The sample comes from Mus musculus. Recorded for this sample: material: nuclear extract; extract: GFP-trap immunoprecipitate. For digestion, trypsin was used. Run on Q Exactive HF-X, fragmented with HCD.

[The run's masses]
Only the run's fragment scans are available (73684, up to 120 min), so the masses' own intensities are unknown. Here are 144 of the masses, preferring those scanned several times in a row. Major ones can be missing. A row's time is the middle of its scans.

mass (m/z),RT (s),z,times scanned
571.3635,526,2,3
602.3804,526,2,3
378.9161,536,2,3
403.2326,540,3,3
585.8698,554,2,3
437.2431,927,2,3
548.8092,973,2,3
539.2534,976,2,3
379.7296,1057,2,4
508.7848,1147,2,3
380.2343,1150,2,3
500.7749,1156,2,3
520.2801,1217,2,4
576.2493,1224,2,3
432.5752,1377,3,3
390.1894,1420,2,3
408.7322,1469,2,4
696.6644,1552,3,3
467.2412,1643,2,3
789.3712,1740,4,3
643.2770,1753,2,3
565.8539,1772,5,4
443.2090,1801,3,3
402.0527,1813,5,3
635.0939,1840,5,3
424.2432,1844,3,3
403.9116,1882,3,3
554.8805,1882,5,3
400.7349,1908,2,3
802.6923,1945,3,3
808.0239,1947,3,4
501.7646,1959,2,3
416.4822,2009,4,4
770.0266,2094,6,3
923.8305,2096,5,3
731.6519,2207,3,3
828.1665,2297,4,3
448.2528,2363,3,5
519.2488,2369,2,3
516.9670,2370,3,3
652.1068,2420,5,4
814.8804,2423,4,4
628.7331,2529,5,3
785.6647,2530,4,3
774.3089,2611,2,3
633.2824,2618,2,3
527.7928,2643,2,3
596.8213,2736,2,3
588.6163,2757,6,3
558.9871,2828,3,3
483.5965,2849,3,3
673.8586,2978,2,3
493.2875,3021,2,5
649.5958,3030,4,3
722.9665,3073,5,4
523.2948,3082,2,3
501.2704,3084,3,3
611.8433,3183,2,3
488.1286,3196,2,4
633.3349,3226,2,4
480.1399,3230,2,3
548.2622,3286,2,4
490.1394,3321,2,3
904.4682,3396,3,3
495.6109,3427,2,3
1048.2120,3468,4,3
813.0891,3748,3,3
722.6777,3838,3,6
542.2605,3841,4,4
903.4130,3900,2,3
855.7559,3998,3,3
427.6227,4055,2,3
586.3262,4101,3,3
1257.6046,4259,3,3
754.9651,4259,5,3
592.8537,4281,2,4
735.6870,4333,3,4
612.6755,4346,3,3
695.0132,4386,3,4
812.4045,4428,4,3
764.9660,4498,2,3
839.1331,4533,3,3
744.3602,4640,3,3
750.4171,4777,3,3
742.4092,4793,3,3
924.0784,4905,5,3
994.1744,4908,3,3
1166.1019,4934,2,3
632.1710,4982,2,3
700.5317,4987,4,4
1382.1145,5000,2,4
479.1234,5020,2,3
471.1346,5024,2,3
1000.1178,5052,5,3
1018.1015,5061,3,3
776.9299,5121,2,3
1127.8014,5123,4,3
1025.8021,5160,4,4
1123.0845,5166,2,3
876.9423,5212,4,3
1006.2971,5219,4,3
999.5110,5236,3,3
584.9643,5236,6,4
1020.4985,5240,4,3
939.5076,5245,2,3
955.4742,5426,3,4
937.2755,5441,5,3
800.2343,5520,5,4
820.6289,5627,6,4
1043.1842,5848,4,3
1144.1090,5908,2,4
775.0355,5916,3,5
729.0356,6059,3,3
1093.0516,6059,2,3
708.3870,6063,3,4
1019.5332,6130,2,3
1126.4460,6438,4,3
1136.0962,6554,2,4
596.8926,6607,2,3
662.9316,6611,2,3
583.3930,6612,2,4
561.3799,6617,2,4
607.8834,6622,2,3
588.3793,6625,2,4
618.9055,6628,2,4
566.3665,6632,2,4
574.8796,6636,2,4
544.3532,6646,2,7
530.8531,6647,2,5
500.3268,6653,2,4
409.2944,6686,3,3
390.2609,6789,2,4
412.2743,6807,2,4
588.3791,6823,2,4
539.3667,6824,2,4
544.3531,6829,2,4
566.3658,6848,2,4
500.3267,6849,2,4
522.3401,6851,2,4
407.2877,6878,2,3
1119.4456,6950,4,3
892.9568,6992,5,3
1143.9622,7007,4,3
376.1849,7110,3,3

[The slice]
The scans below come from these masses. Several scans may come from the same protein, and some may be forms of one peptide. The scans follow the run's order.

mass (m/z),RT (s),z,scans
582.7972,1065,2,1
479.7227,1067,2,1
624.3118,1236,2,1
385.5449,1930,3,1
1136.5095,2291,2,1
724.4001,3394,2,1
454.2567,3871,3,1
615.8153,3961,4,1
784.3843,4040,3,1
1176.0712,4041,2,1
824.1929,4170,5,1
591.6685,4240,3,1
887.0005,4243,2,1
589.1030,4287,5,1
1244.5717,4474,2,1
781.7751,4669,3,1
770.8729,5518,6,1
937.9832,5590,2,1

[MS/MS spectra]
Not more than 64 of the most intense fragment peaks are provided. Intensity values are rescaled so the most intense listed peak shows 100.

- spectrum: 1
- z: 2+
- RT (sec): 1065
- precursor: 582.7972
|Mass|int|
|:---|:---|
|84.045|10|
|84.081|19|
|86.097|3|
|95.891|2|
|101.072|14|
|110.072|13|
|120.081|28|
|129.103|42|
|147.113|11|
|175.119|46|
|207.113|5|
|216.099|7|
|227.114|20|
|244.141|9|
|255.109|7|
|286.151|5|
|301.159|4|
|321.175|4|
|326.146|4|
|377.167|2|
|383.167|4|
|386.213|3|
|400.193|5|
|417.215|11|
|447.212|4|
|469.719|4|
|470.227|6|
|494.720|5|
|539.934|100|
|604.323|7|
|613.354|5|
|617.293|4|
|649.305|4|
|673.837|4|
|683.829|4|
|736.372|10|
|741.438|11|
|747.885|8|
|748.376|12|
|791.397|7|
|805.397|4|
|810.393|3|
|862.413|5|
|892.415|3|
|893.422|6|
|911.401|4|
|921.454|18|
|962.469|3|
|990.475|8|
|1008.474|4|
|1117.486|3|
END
Fragment matches: 175.119: y1, 227.114: b2-NH3, 921.454: y9, 101.072: Q immonium, 748.376: b7, 417.215: y4, 84.045: Q-NH3 immonium, 736.372: y7, 244.141: b2, 990.475: b10, 286.151: y2-NH3, 862.413: b9, 400.193: y4-NH3, 649.305: b6, 301.159: b3, 805.397: b8
Top hit: SRGQGYVGGQR
Estimated probability: 0.99
Protein: Heterogeneous nuclear ribonucleoprotein U-like protein 2 (Hnrnpul2, Q00PI9)

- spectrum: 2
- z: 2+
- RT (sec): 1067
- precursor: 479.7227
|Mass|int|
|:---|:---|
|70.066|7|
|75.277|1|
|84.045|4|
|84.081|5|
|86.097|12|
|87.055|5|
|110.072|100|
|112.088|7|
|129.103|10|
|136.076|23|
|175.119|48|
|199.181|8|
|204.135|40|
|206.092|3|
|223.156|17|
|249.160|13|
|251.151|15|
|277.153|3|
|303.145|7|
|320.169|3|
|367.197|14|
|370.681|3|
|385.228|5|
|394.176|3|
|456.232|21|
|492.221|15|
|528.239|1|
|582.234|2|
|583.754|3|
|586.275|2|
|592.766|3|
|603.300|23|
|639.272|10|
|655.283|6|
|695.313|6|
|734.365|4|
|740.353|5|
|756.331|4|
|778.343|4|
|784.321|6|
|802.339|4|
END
Fragment matches: 175.119: y1, 136.076: Y immonium, 492.221: b4, 639.272: y5, 112.088: R-NH3 immonium, 303.145: b2-NH3, 784.321: b6, 655.283: b5, 778.343: y6-NH3, 84.045: E-H2O immonium, 756.331: a6, 320.169: b2
Top hit: YRGDYER
Estimated probability: 0.90
Protein: Heterogeneous nuclear ribonucleoprotein U-like protein 2 (Hnrnpul2, Q00PI9)
Likely also present: HLENNSHFGSHR, 3+, precursor 478.89. Ions: 251.151: b2, 456.232: y4, 603.300: y5, 695.313: b6, 740.353: y6

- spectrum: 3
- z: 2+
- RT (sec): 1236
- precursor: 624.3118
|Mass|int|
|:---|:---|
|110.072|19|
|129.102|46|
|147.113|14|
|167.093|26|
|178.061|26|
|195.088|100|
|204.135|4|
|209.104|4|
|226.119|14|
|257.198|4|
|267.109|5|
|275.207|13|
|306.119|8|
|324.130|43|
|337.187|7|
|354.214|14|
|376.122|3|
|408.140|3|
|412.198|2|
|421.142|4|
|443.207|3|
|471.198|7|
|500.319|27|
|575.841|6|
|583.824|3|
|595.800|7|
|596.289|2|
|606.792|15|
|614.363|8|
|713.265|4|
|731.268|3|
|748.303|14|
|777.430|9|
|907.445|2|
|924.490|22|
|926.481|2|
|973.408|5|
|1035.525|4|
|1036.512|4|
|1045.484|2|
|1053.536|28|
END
Fragment matches: 195.088: b2, 129.102: y1-H2O, 324.130: b3, 1053.536: y8, 500.319: y4, 167.093: a2, 924.490: y7, 110.072: H immonium, 147.113: y1, 226.119: int. PQ, 354.214: int. PQK, 748.303: b6, 275.207: y2, 777.430: y6, 306.119: b3-H2O, 614.363: y5, 471.198: b4, 595.800: y9²⁺, 267.109: int. HE, 973.408: b8, 257.198: y2-H2O, 1035.525: y8-H2O, 1036.512: y8-NH3, 443.207: a4
Top hit: GHEFYNPQKK
Estimated probability: 0.99
Protein: mRNA export factor (Rae1, Q8C570)

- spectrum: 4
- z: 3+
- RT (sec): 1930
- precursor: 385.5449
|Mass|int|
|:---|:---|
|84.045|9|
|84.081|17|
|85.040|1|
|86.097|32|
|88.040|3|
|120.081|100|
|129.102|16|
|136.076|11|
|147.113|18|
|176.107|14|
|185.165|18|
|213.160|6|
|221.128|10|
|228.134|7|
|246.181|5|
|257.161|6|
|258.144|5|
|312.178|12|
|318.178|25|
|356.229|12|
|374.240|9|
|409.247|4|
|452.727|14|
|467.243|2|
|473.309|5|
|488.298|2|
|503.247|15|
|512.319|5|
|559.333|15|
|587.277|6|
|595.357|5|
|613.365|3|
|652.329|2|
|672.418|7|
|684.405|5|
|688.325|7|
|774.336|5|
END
Fragment matches: 120.081: b2-H2O²⁺, 147.113: y1, 84.081: K-NH3 immonium, 129.102: y1-H2O, 356.229: b3, 136.076: Y immonium, 84.045: Q-NH3 immonium, 257.161: b2, 246.181: y2, 409.247: y3, 88.040: D immonium, 652.329: y5
Top hit: KQVFDQYVK
Estimated probability: 0.99
Protein: Transcription elongation regulator 1 (Tcerg1, Q8CGF7)
Likely also present: IRELTAVVQK, 3+, precursor 386.24. Ions: 374.240: y3, 473.309: y4, 512.319: b4, 613.365: b5, 684.405: b6

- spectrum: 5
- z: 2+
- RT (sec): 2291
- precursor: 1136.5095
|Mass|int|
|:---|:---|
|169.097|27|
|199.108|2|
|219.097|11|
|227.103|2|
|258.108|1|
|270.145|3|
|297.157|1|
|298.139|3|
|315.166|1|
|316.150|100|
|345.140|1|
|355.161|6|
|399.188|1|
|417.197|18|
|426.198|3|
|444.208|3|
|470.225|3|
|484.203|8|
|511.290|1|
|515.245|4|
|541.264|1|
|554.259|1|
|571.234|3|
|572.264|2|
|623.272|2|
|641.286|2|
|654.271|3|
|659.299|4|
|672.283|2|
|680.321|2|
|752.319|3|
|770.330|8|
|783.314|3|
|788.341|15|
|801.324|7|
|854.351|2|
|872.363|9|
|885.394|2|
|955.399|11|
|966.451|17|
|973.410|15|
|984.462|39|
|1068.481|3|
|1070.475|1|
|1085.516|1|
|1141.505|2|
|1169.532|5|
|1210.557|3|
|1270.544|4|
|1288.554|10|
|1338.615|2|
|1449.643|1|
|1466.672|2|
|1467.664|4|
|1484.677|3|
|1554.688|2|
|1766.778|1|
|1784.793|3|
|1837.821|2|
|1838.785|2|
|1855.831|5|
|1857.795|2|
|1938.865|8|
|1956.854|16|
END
Fragment matches: 316.150: y3, 984.462: b10, 169.097: int. PA, 417.197: y4, 966.451: b10-H2O, 1956.854: b19, 788.341: b8, 219.097: y2, 1288.554: y12, 1938.865: b19-H2O, 484.203: int. PEQE, 770.330: b8-H2O, 355.161: int. PEQ, 1855.831: b18, 1270.544: y12-H2O, 515.245: b5, 1467.664: b14, 659.299: b7, 1210.557: b12, 444.208: b4, 571.234: int. PEQES, 1484.677: y14, 1784.793: b17, 298.139: b3-NH3, 470.225: y5-H2O, 426.198: b4-H2O, 270.145: int. ATP, 199.108: int. TP, 641.286: b7-H2O, 1338.615: b13, 885.394: b9, 572.264: b6, 672.283: int. PEQEST, 227.103: int. EP, 680.321: int. PVPEQE, 1554.688: b15, 1838.785: b18-NH3, 1837.821: b18-H2O, 1466.672: y14-H2O, 258.108: int. EQ, 1449.643: b14-H2O, 1766.778: b17-H2O, 554.259: b6-H2O, 399.188: y4-H2O, 345.140: int. QES, 541.264: b11²⁺, 315.166: b3, 297.157: b3-H2O
Top hit: EGKEAGSEPVPEQESTEATPAE
Estimated probability: 0.75

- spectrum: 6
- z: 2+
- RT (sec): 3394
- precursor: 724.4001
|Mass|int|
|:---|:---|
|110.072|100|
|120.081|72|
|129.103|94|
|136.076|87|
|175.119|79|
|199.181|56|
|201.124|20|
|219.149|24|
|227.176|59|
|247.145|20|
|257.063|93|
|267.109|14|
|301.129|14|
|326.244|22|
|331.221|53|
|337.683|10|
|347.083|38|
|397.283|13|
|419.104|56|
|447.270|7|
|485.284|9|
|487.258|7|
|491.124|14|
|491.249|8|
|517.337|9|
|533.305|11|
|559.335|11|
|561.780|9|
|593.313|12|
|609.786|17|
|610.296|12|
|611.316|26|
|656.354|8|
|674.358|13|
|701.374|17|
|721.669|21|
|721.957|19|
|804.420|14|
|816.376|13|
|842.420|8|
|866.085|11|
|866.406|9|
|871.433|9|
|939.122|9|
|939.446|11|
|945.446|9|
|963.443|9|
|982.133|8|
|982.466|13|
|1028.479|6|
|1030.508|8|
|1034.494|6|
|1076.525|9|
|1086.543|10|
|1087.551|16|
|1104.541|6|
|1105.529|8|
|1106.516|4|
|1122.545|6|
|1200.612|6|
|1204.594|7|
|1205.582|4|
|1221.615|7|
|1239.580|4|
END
Fragment matches: 136.076: Y immonium, 175.119: y1, 227.176: b2, 199.181: a2, 331.221: y2, 611.316: y10²⁺, 326.244: b3, 674.358: y5, 397.283: b4, 559.335: y4, 561.780: y9²⁺, 871.433: y7-NH3, 656.354: y5-H2O, 1105.529: y9-NH3, 1221.615: y10, 1204.594: y10-NH3, 1034.494: y8-NH3, 1104.541: y9-H2O, 1122.545: y9
Top hit: LIVAYVDDLDRR
Estimated probability: 0.99
Protein: Transcription elongation regulator 1 (Tcerg1, Q8CGF7)

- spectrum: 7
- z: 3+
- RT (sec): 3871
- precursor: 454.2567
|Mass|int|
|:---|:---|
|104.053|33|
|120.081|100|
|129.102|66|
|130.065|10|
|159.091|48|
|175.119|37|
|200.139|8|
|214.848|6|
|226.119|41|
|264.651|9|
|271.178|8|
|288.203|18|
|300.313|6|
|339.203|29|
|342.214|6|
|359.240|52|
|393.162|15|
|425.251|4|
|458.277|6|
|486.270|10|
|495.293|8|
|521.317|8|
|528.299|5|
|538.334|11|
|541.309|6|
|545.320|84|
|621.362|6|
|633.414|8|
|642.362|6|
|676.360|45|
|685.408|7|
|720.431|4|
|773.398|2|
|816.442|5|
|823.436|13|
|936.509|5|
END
Fragment matches: 120.081: F immonium, 545.320: y4, 359.240: y3, 159.091: W immonium, 676.360: y5, 226.119: int. PQ, 175.119: y1, 104.053: M immonium, 339.203: int. PQL, 288.203: y2, 823.436: y6, 538.334: b5, 486.270: int. PQLF, 264.651: y4-NH3²⁺, 200.139: b2, 271.178: y2-NH3, 685.408: b6, 342.214: y3-NH3, 936.509: y7, 528.299: y4-NH3, 816.442: b7, 425.251: b4
Top hit: AKPQLFMWALR
Estimated probability: 0.98
Protein: DEP domain-containing protein 1B (Depdc1b, Q8BH88)

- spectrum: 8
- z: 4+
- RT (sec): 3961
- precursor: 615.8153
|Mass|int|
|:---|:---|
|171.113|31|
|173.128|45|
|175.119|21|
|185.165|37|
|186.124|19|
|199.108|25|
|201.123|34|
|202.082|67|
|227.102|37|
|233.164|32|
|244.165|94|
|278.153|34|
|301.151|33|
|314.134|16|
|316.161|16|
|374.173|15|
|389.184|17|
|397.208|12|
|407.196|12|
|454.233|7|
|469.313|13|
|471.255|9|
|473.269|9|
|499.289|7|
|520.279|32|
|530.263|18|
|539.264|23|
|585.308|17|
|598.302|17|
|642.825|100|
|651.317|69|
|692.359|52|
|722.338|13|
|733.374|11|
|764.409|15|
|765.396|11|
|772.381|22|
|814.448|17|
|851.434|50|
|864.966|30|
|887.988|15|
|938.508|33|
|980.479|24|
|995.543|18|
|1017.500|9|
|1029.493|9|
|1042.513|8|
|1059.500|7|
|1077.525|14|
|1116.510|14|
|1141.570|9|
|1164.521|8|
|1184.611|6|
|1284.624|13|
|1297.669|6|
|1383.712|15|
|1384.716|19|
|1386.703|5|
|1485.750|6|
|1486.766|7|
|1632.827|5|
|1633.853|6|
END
Fragment matches: 642.825: b11²⁺, 651.317: y5, 692.359: b12²⁺, 851.434: y7, 278.153: y2, 520.279: y4, 980.479: y8, 539.264: y9²⁺, 1384.716: b12+i, 530.263: y9-H2O²⁺, 585.308: b10²⁺, 389.184: y3-H2O, 314.134: int. PES, 374.173: int. MLE, 1383.712: b12, 764.409: y6, 1077.525: y9, 407.196: y3, 499.289: b8²⁺
Top hit: LELRKEVEGDDVPESIMLEMK
Estimated probability: 0.99
Protein: Heterogeneous nuclear ribonucleoprotein U-like protein 2 (Hnrnpul2, Q00PI9)

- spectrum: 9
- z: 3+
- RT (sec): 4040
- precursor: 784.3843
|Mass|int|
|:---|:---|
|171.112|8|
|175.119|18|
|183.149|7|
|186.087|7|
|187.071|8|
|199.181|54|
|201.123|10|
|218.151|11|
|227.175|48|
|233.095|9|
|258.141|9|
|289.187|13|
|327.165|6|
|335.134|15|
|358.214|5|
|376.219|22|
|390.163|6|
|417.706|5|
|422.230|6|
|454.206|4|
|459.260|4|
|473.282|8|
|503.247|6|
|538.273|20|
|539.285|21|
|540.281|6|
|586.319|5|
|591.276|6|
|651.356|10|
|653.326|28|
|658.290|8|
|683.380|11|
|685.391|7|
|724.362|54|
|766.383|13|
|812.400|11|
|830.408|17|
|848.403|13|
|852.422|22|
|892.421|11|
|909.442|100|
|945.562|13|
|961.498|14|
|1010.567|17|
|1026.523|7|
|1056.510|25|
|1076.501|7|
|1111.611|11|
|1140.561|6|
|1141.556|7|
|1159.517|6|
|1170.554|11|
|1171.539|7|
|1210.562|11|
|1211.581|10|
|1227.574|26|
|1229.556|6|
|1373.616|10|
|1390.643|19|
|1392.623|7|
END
Fragment matches: 909.442: y9, 199.181: a2, 724.362: y7, 227.175: b2, 653.326: y6, 1227.574: y12, 1056.510: y10, 376.219: y4, 852.422: y8, 539.285: y5, 1390.643: y13, 830.408: b9-H2O, 335.134: int. YGN, 961.498: b10, 289.187: y3, 218.151: y2, 1170.554: y11, 892.421: y9-NH3, 201.123: y2-NH3, 1373.616: y13-NH3, 233.095: int. MT, 171.112: int. GI, 186.087: int. GQ, 327.165: y6²⁺, 358.214: b3, 417.706: y8-H2O²⁺, 459.260: b4
Top hit: ILMTSSASGIYGNFGQANYSAAK
Estimated probability: 0.99
Protein: Peroxisomal multifunctional enzyme type 2 (Hsd17b4, P51660)

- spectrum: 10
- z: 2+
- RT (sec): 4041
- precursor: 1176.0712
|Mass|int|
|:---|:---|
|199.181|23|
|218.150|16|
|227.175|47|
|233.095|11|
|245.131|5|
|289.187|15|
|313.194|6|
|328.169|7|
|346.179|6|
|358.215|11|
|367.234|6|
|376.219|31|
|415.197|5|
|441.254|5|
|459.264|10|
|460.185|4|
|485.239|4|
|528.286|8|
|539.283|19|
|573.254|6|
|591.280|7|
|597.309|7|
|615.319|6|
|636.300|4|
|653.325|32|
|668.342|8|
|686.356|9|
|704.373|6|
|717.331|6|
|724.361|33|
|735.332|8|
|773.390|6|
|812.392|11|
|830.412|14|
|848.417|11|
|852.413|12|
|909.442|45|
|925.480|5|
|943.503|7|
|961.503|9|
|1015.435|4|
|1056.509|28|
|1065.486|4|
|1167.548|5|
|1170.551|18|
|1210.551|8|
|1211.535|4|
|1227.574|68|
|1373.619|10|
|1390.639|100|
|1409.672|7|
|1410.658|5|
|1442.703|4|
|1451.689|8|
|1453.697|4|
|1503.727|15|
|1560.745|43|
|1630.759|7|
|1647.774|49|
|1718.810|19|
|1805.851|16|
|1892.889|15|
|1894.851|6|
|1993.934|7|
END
The same neutral mass as scan 9, at another charge and at about the same time. The peaks in common include that scan's y6, y7, y8, y9, y10, y11, y12 and y13.
Fragment matches: 1390.639: y13, 1227.574: y12, 1647.774: y16, 227.175: b2, 909.442: y9, 1560.745: y15, 724.361: y7, 653.325: y6, 376.219: y4, 1056.509: y10, 199.181: a2, 539.283: y5, 1718.810: y17, 1170.551: y11, 218.150: y2, 1805.851: y18, 1892.889: y19, 1503.727: y14, 289.187: y3, 830.412: b9-H2O, 852.413: y8, 848.417: b9, 233.095: int. MT, 358.215: b3, 459.264: b4, 1373.619: y13-NH3, 686.356: b7-H2O, 961.503: b10, 528.286: b5-H2O, 1210.551: y12-NH3, 328.169: int. LMT-H2O, 1993.934: y20, 1630.759: y16-NH3, 346.179: int. LMT, 615.319: b6-H2O, 773.390: b8-H2O, 245.131: int. LM, 441.254: b4-H2O, 1167.548: parent-NH3²⁺, 636.300: y6-NH3, 1442.703: b14
Top hit: ILMTSSASGIYGNFGQANYSAAK
Estimated probability: 0.99
Protein: Peroxisomal multifunctional enzyme type 2 (Hsd17b4, P51660)

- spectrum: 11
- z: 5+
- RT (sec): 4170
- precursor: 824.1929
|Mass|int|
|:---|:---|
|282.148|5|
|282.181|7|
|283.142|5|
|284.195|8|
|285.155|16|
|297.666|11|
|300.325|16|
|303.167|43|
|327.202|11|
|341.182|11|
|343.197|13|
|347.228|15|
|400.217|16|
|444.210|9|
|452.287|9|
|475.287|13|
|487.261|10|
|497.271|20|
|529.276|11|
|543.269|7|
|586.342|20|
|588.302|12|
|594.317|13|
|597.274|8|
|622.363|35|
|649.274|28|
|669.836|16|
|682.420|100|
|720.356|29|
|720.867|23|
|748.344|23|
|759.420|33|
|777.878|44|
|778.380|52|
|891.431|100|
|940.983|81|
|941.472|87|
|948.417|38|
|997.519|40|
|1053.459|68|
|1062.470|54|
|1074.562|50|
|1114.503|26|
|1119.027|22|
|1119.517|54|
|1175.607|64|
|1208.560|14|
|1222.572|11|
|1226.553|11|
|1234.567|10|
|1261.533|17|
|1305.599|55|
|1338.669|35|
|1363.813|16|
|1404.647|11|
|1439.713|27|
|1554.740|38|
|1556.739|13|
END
Fragment matches: 891.431: y15²⁺, 940.983: y16²⁺, 1053.459: b19-H2O²⁺, 1175.607: y10, 1062.470: b19²⁺, 778.380: y13²⁺+i, 1074.562: y9, 777.878: y13²⁺, 303.167: b3, 997.519: y17²⁺, 1554.740: y13, 622.363: y5, 1338.669: y11, 759.420: y6, 720.356: y12²⁺, 1439.713: y12, 1119.027: b20²⁺, 497.271: b5, 669.836: y11²⁺, 285.155: b3-H2O, 400.217: b4, 347.228: y3, 475.287: y4, 1556.739: b28-H2O²⁺, 343.197: int. QTL, 594.317: b6, 588.302: y10²⁺, 327.202: int. LVN, 529.276: y9-NH3²⁺, 297.666: b6²⁺, 444.210: int. EAKD
Top hit: SKSPPPPEEEAKDEEEDQTLVNLDTYTSDLHFQISK
Estimated probability: 0.90
Protein: Heterogeneous nuclear ribonucleoprotein U-like protein 2 (Hnrnpul2, Q00PI9)

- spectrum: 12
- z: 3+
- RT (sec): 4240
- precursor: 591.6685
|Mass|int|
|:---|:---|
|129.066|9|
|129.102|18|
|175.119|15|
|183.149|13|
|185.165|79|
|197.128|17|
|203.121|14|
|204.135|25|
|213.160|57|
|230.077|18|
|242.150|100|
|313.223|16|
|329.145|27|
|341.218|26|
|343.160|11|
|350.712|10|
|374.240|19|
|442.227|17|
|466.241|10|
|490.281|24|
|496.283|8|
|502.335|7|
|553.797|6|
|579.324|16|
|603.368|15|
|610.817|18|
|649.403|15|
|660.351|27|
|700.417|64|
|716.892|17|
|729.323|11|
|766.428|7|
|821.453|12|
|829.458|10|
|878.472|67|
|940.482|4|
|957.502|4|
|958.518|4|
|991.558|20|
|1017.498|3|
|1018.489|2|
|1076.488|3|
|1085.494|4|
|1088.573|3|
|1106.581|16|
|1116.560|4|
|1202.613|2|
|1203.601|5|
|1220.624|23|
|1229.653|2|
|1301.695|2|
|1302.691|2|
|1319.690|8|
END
Fragment matches: 242.150: b3, 185.165: int. LV-CO, 878.472: y9, 213.160: int. LV, 660.351: y13²⁺, 329.145: int. VND, 341.218: b4, 204.135: y2, 1220.624: y12, 991.558: y10, 374.240: y4, 129.102: y1-H2O, 610.817: y12²⁺, 230.077: int. ND, 716.892: y14²⁺, 442.227: int. IVND, 1106.581: y11, 313.223: a4, 649.403: y6, 821.453: y8, 343.160: int. NDL, 129.066: b2, 496.283: y10²⁺, 1319.690: y13, 766.428: y15²⁺, 502.335: y5, 553.797: y11²⁺, 1203.601: y12-NH3, 1088.573: y11-H2O, 1302.691: y13-H2O+i, 1202.613: y12-H2O, 1301.695: y13-H2O
Top hit: GALVIVNDLGGDFKGIGK
Estimated probability: 0.99
Protein: Peroxisomal multifunctional enzyme type 2 (Hsd17b4, P51660)

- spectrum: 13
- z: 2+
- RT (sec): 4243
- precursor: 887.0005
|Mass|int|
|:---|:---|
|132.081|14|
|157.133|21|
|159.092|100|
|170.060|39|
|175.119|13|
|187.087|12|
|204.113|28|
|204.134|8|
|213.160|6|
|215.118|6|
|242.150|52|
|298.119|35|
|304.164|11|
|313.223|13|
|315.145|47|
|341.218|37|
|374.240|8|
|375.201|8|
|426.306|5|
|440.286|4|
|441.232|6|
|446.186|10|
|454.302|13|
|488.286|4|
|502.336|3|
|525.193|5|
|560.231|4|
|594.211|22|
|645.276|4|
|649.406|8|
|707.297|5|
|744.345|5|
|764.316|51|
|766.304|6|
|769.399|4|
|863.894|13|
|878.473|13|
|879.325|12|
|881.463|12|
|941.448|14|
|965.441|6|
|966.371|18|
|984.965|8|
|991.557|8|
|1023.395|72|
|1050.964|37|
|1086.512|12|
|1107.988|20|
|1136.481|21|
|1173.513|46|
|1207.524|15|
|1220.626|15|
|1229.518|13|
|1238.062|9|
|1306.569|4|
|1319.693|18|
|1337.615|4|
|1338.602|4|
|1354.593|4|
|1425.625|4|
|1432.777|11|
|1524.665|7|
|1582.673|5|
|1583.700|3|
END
Same neutral mass as scan 12, in a different charge state and at about the same time. Recurring here: that scan's y2, y4, y5, y6, y9, y10, y12 and y13.
Fragment matches: 242.150: b3, 341.218: b4, 1319.693: y13, 1220.626: y12, 454.302: b5, 313.223: a4, 878.473: y9, 1432.777: y14, 204.134: y2, 649.406: y6, 374.240: y4, 991.557: y10, 426.306: a5, 502.336: y5
Top hit: GALVIVNDLGGDFKGIGK
Estimated probability: 0.99
Protein: Peroxisomal multifunctional enzyme type 2 (Hsd17b4, P51660)

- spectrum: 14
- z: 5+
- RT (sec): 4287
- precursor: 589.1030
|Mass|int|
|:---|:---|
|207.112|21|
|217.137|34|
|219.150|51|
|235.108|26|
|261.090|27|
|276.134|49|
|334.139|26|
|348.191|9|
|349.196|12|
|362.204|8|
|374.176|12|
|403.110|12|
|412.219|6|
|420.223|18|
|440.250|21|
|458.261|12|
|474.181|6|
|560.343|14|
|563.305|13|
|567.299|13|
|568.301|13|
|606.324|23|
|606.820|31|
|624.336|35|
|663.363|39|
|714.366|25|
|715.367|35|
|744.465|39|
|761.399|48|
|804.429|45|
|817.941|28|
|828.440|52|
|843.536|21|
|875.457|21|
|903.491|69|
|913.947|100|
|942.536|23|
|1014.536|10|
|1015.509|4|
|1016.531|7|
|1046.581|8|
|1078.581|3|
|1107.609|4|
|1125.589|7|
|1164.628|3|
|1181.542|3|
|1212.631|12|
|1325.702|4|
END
Fragment matches: 913.947: y17²⁺, 761.399: y14-H2O²⁺, 663.363: y12²⁺, 624.336: b6-H2O, 606.820: y11²⁺, 875.457: y8, 440.250: b4-H2O, 563.305: y10²⁺, 403.110: int. GDDD, 458.261: b4, 1212.631: y11, 362.204: y4, 1016.531: b9, 412.219: int. PSVQ
Top hit: ETKVPSVQFVGDDDVLSHILDREGGTK
Estimated probability: 0.90
Protein: Origin recognition complex subunit 2 (Orc2, Q60862)

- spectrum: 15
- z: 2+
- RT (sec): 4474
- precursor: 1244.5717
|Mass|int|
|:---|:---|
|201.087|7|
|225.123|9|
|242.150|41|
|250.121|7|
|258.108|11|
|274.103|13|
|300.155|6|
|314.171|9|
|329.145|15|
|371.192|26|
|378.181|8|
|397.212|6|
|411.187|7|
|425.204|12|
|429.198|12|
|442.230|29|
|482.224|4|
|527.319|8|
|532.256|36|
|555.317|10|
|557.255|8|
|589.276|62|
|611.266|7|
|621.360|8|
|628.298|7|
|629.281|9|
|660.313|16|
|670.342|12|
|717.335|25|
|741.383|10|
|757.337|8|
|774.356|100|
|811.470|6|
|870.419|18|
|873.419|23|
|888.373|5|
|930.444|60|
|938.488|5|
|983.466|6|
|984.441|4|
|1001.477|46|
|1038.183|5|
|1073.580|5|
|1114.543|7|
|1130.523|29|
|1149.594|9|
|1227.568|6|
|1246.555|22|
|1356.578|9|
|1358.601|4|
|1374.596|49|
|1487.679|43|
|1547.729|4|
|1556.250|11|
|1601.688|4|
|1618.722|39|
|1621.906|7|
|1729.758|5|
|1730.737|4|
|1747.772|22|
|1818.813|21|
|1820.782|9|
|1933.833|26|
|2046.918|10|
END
Fragment matches: 774.356: y10, 589.276: y7, 930.444: y12, 1374.596: y16, 242.150: b2, 1618.722: y18, 532.256: y6, 442.230: b4, 1130.523: y14, 371.192: b3, 1933.833: y21, 717.335: y9, 873.419: y11, 1747.772: y19, 1818.813: y20, 870.419: b8, 660.313: y8, 329.145: int. QEA, 429.198: int. EALD, 670.342: b6, 425.204: b4-NH3, 258.108: int. QE, 555.317: b5, 741.383: b7, 2046.918: y22, 1356.578: y16-H2O, 314.171: int. EAL, 225.123: b2-NH3, 757.337: y10-NH3, 527.319: a5, 378.181: y4, 557.255: y14-NH3²⁺, 201.087: int. EA, 250.121: y2, 1114.543: b10, 300.155: int. ALD, 1729.758: y19-H2O, 1730.737: y19-NH3, 1358.601: b12, 1601.688: y18-NH3, 984.441: b9-NH3
Top hit: LQEALDAEMLEDEAGVGGAGPGGACK
Estimated probability: 0.99
Protein: Heterogeneous nuclear ribonucleoprotein U-like protein 2 (Hnrnpul2, Q00PI9)

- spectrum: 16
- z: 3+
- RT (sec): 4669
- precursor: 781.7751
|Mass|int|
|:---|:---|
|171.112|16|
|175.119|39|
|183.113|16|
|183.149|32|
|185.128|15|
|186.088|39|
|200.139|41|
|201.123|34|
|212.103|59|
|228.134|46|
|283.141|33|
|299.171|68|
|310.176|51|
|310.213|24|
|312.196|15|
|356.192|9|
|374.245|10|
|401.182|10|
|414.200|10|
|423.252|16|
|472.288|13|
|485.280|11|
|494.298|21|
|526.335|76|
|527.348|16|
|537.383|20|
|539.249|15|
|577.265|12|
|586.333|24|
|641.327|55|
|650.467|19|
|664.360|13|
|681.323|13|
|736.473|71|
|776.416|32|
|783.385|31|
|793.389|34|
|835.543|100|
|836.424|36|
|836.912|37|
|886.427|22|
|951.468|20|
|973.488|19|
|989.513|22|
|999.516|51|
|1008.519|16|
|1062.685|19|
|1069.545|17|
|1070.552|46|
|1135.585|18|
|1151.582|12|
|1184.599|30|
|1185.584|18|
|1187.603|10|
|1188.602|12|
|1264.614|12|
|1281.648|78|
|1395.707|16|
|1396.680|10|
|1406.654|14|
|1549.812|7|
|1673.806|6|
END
Fragment matches: 835.543: b8, 1281.648: y11, 526.335: b5, 736.473: b7, 299.171: b3, 212.103: int. NP, 641.327: y11²⁺, 999.516: y8, 310.176: y2, 1070.552: y9, 228.134: int. IN, 200.139: int. IN-CO, 186.088: b2, 283.141: int. PNA, 1184.599: y10, 310.213: int. VPI, 494.298: y4, 185.128: int. AI, 312.196: b6²⁺, 1264.614: y11-NH3, 414.200: int. DNLA
Top hit: NAIKVPIVINPNAYDNLAIYK
Estimated probability: 0.99
Protein: Inactive tyrosine-protein kinase PEAK1 (Peak1, Q69Z38)

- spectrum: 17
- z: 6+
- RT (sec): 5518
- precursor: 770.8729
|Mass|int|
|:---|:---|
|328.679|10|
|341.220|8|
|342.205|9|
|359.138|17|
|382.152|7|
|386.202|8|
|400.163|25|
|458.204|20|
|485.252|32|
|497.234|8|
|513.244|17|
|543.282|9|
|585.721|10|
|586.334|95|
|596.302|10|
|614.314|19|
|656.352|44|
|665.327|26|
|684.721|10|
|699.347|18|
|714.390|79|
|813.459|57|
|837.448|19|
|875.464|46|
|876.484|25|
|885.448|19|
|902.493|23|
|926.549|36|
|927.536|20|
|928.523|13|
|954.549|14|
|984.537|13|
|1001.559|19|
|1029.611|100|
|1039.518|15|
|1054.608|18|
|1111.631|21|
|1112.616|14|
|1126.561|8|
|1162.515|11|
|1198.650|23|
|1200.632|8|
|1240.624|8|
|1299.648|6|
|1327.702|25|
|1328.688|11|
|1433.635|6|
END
Fragment matches: no ion series assigned
Top hit: unidentified

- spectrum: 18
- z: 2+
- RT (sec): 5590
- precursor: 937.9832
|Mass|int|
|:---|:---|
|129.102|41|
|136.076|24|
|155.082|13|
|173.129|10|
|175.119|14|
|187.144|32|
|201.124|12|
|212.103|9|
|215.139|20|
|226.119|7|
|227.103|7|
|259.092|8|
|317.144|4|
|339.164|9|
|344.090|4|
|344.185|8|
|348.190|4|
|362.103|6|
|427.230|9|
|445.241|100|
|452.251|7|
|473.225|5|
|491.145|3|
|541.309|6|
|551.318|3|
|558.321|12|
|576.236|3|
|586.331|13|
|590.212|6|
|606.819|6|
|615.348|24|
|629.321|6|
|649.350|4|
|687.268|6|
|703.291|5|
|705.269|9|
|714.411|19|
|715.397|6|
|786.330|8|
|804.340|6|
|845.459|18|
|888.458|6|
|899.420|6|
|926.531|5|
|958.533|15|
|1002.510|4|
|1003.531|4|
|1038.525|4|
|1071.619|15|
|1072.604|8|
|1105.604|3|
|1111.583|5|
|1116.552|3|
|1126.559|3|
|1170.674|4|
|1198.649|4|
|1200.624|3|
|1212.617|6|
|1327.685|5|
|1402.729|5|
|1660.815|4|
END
Fragment matches: 445.241: y5, 129.102: y1-H2O, 187.144: a2, 615.348: y7, 215.139: b2, 714.411: y8, 845.459: y9, 1071.619: y11, 958.533: y10, 155.082: int. PG, 558.321: y6, 705.269: b6, 427.230: y5-H2O, 259.092: int. EE, 786.330: b7-H2O, 344.185: b3, 899.420: b8-H2O, 804.340: b7, 541.309: y6-NH3, 687.268: b6-H2O, 362.103: int. EEC, 473.225: b4, 1402.729: y14, 344.090: int. EEC-H2O, 348.190: y4, 1170.674: y12, 1660.815: y16, 576.236: b5, 491.145: int. EECE
Top hit: TIEECEVILMVGLPGSGK
Estimated probability: 0.99
Protein: Heterogeneous nuclear ribonucleoprotein U-like protein 2 (Hnrnpul2, Q00PI9)

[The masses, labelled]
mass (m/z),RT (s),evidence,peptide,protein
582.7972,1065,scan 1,SRGQGYVGGQR,Hnrnpul2
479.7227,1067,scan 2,YRGDYER,Hnrnpul2
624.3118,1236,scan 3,GHEFYNPQKK,Rae1
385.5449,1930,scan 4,KQVFDQYVK,Tcerg1
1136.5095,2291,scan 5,EGKEAGSEPVPEQESTEATPAE (uncertain),-
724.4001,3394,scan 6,LIVAYVDDLDRR,Tcerg1
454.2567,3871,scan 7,AKPQLFMWALR,Depdc1b
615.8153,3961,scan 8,LELRKEVEGDDVPESIMLEMK,Hnrnpul2
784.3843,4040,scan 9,ILMTSSASGIYGNFGQANYSAAK,Hsd17b4
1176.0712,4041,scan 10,ILMTSSASGIYGNFGQANYSAAK,Hsd17b4
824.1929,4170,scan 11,SKSPPPPEEEAKDEEEDQTLVNLDTYTSDLHFQISK,Hnrnpul2
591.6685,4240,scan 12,GALVIVNDLGGDFKGIGK,Hsd17b4
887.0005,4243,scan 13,GALVIVNDLGGDFKGIGK,Hsd17b4
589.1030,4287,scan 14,ETKVPSVQFVGDDDVLSHILDREGGTK,Orc2
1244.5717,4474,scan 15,LQEALDAEMLEDEAGVGGAGPGGACK,Hnrnpul2
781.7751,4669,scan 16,NAIKVPIVINPNAYDNLAIYK,Peak1
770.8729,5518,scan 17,unknown,-
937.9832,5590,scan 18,TIEECEVILMVGLPGSGK,Hnrnpul2

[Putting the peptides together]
- Scans 1, 2, 8, 11, 15 and 18: 6 peptides of Heterogeneous nuclear ribonucleoprotein U-like protein 2 (Hnrnpul2, Q00PI9). These scans cover residues 33-58, 224-259, 446-463, 571-591, 653-663 and 692-698 of its 745 residues.
- Scans 4 and 6: 2 peptides of Transcription elongation regulator 1 (Tcerg1, Q8CGF7). These scans cover residues 705-713 and 1072-1083 of its 1100 residues.
- Scans 9, 10, 12 and 13: 2 peptides of Peroxisomal multifunctional enzyme type 2 (Hsd17b4, P51660). These scans cover residues 33-50 and 146-168 of its 735 residues.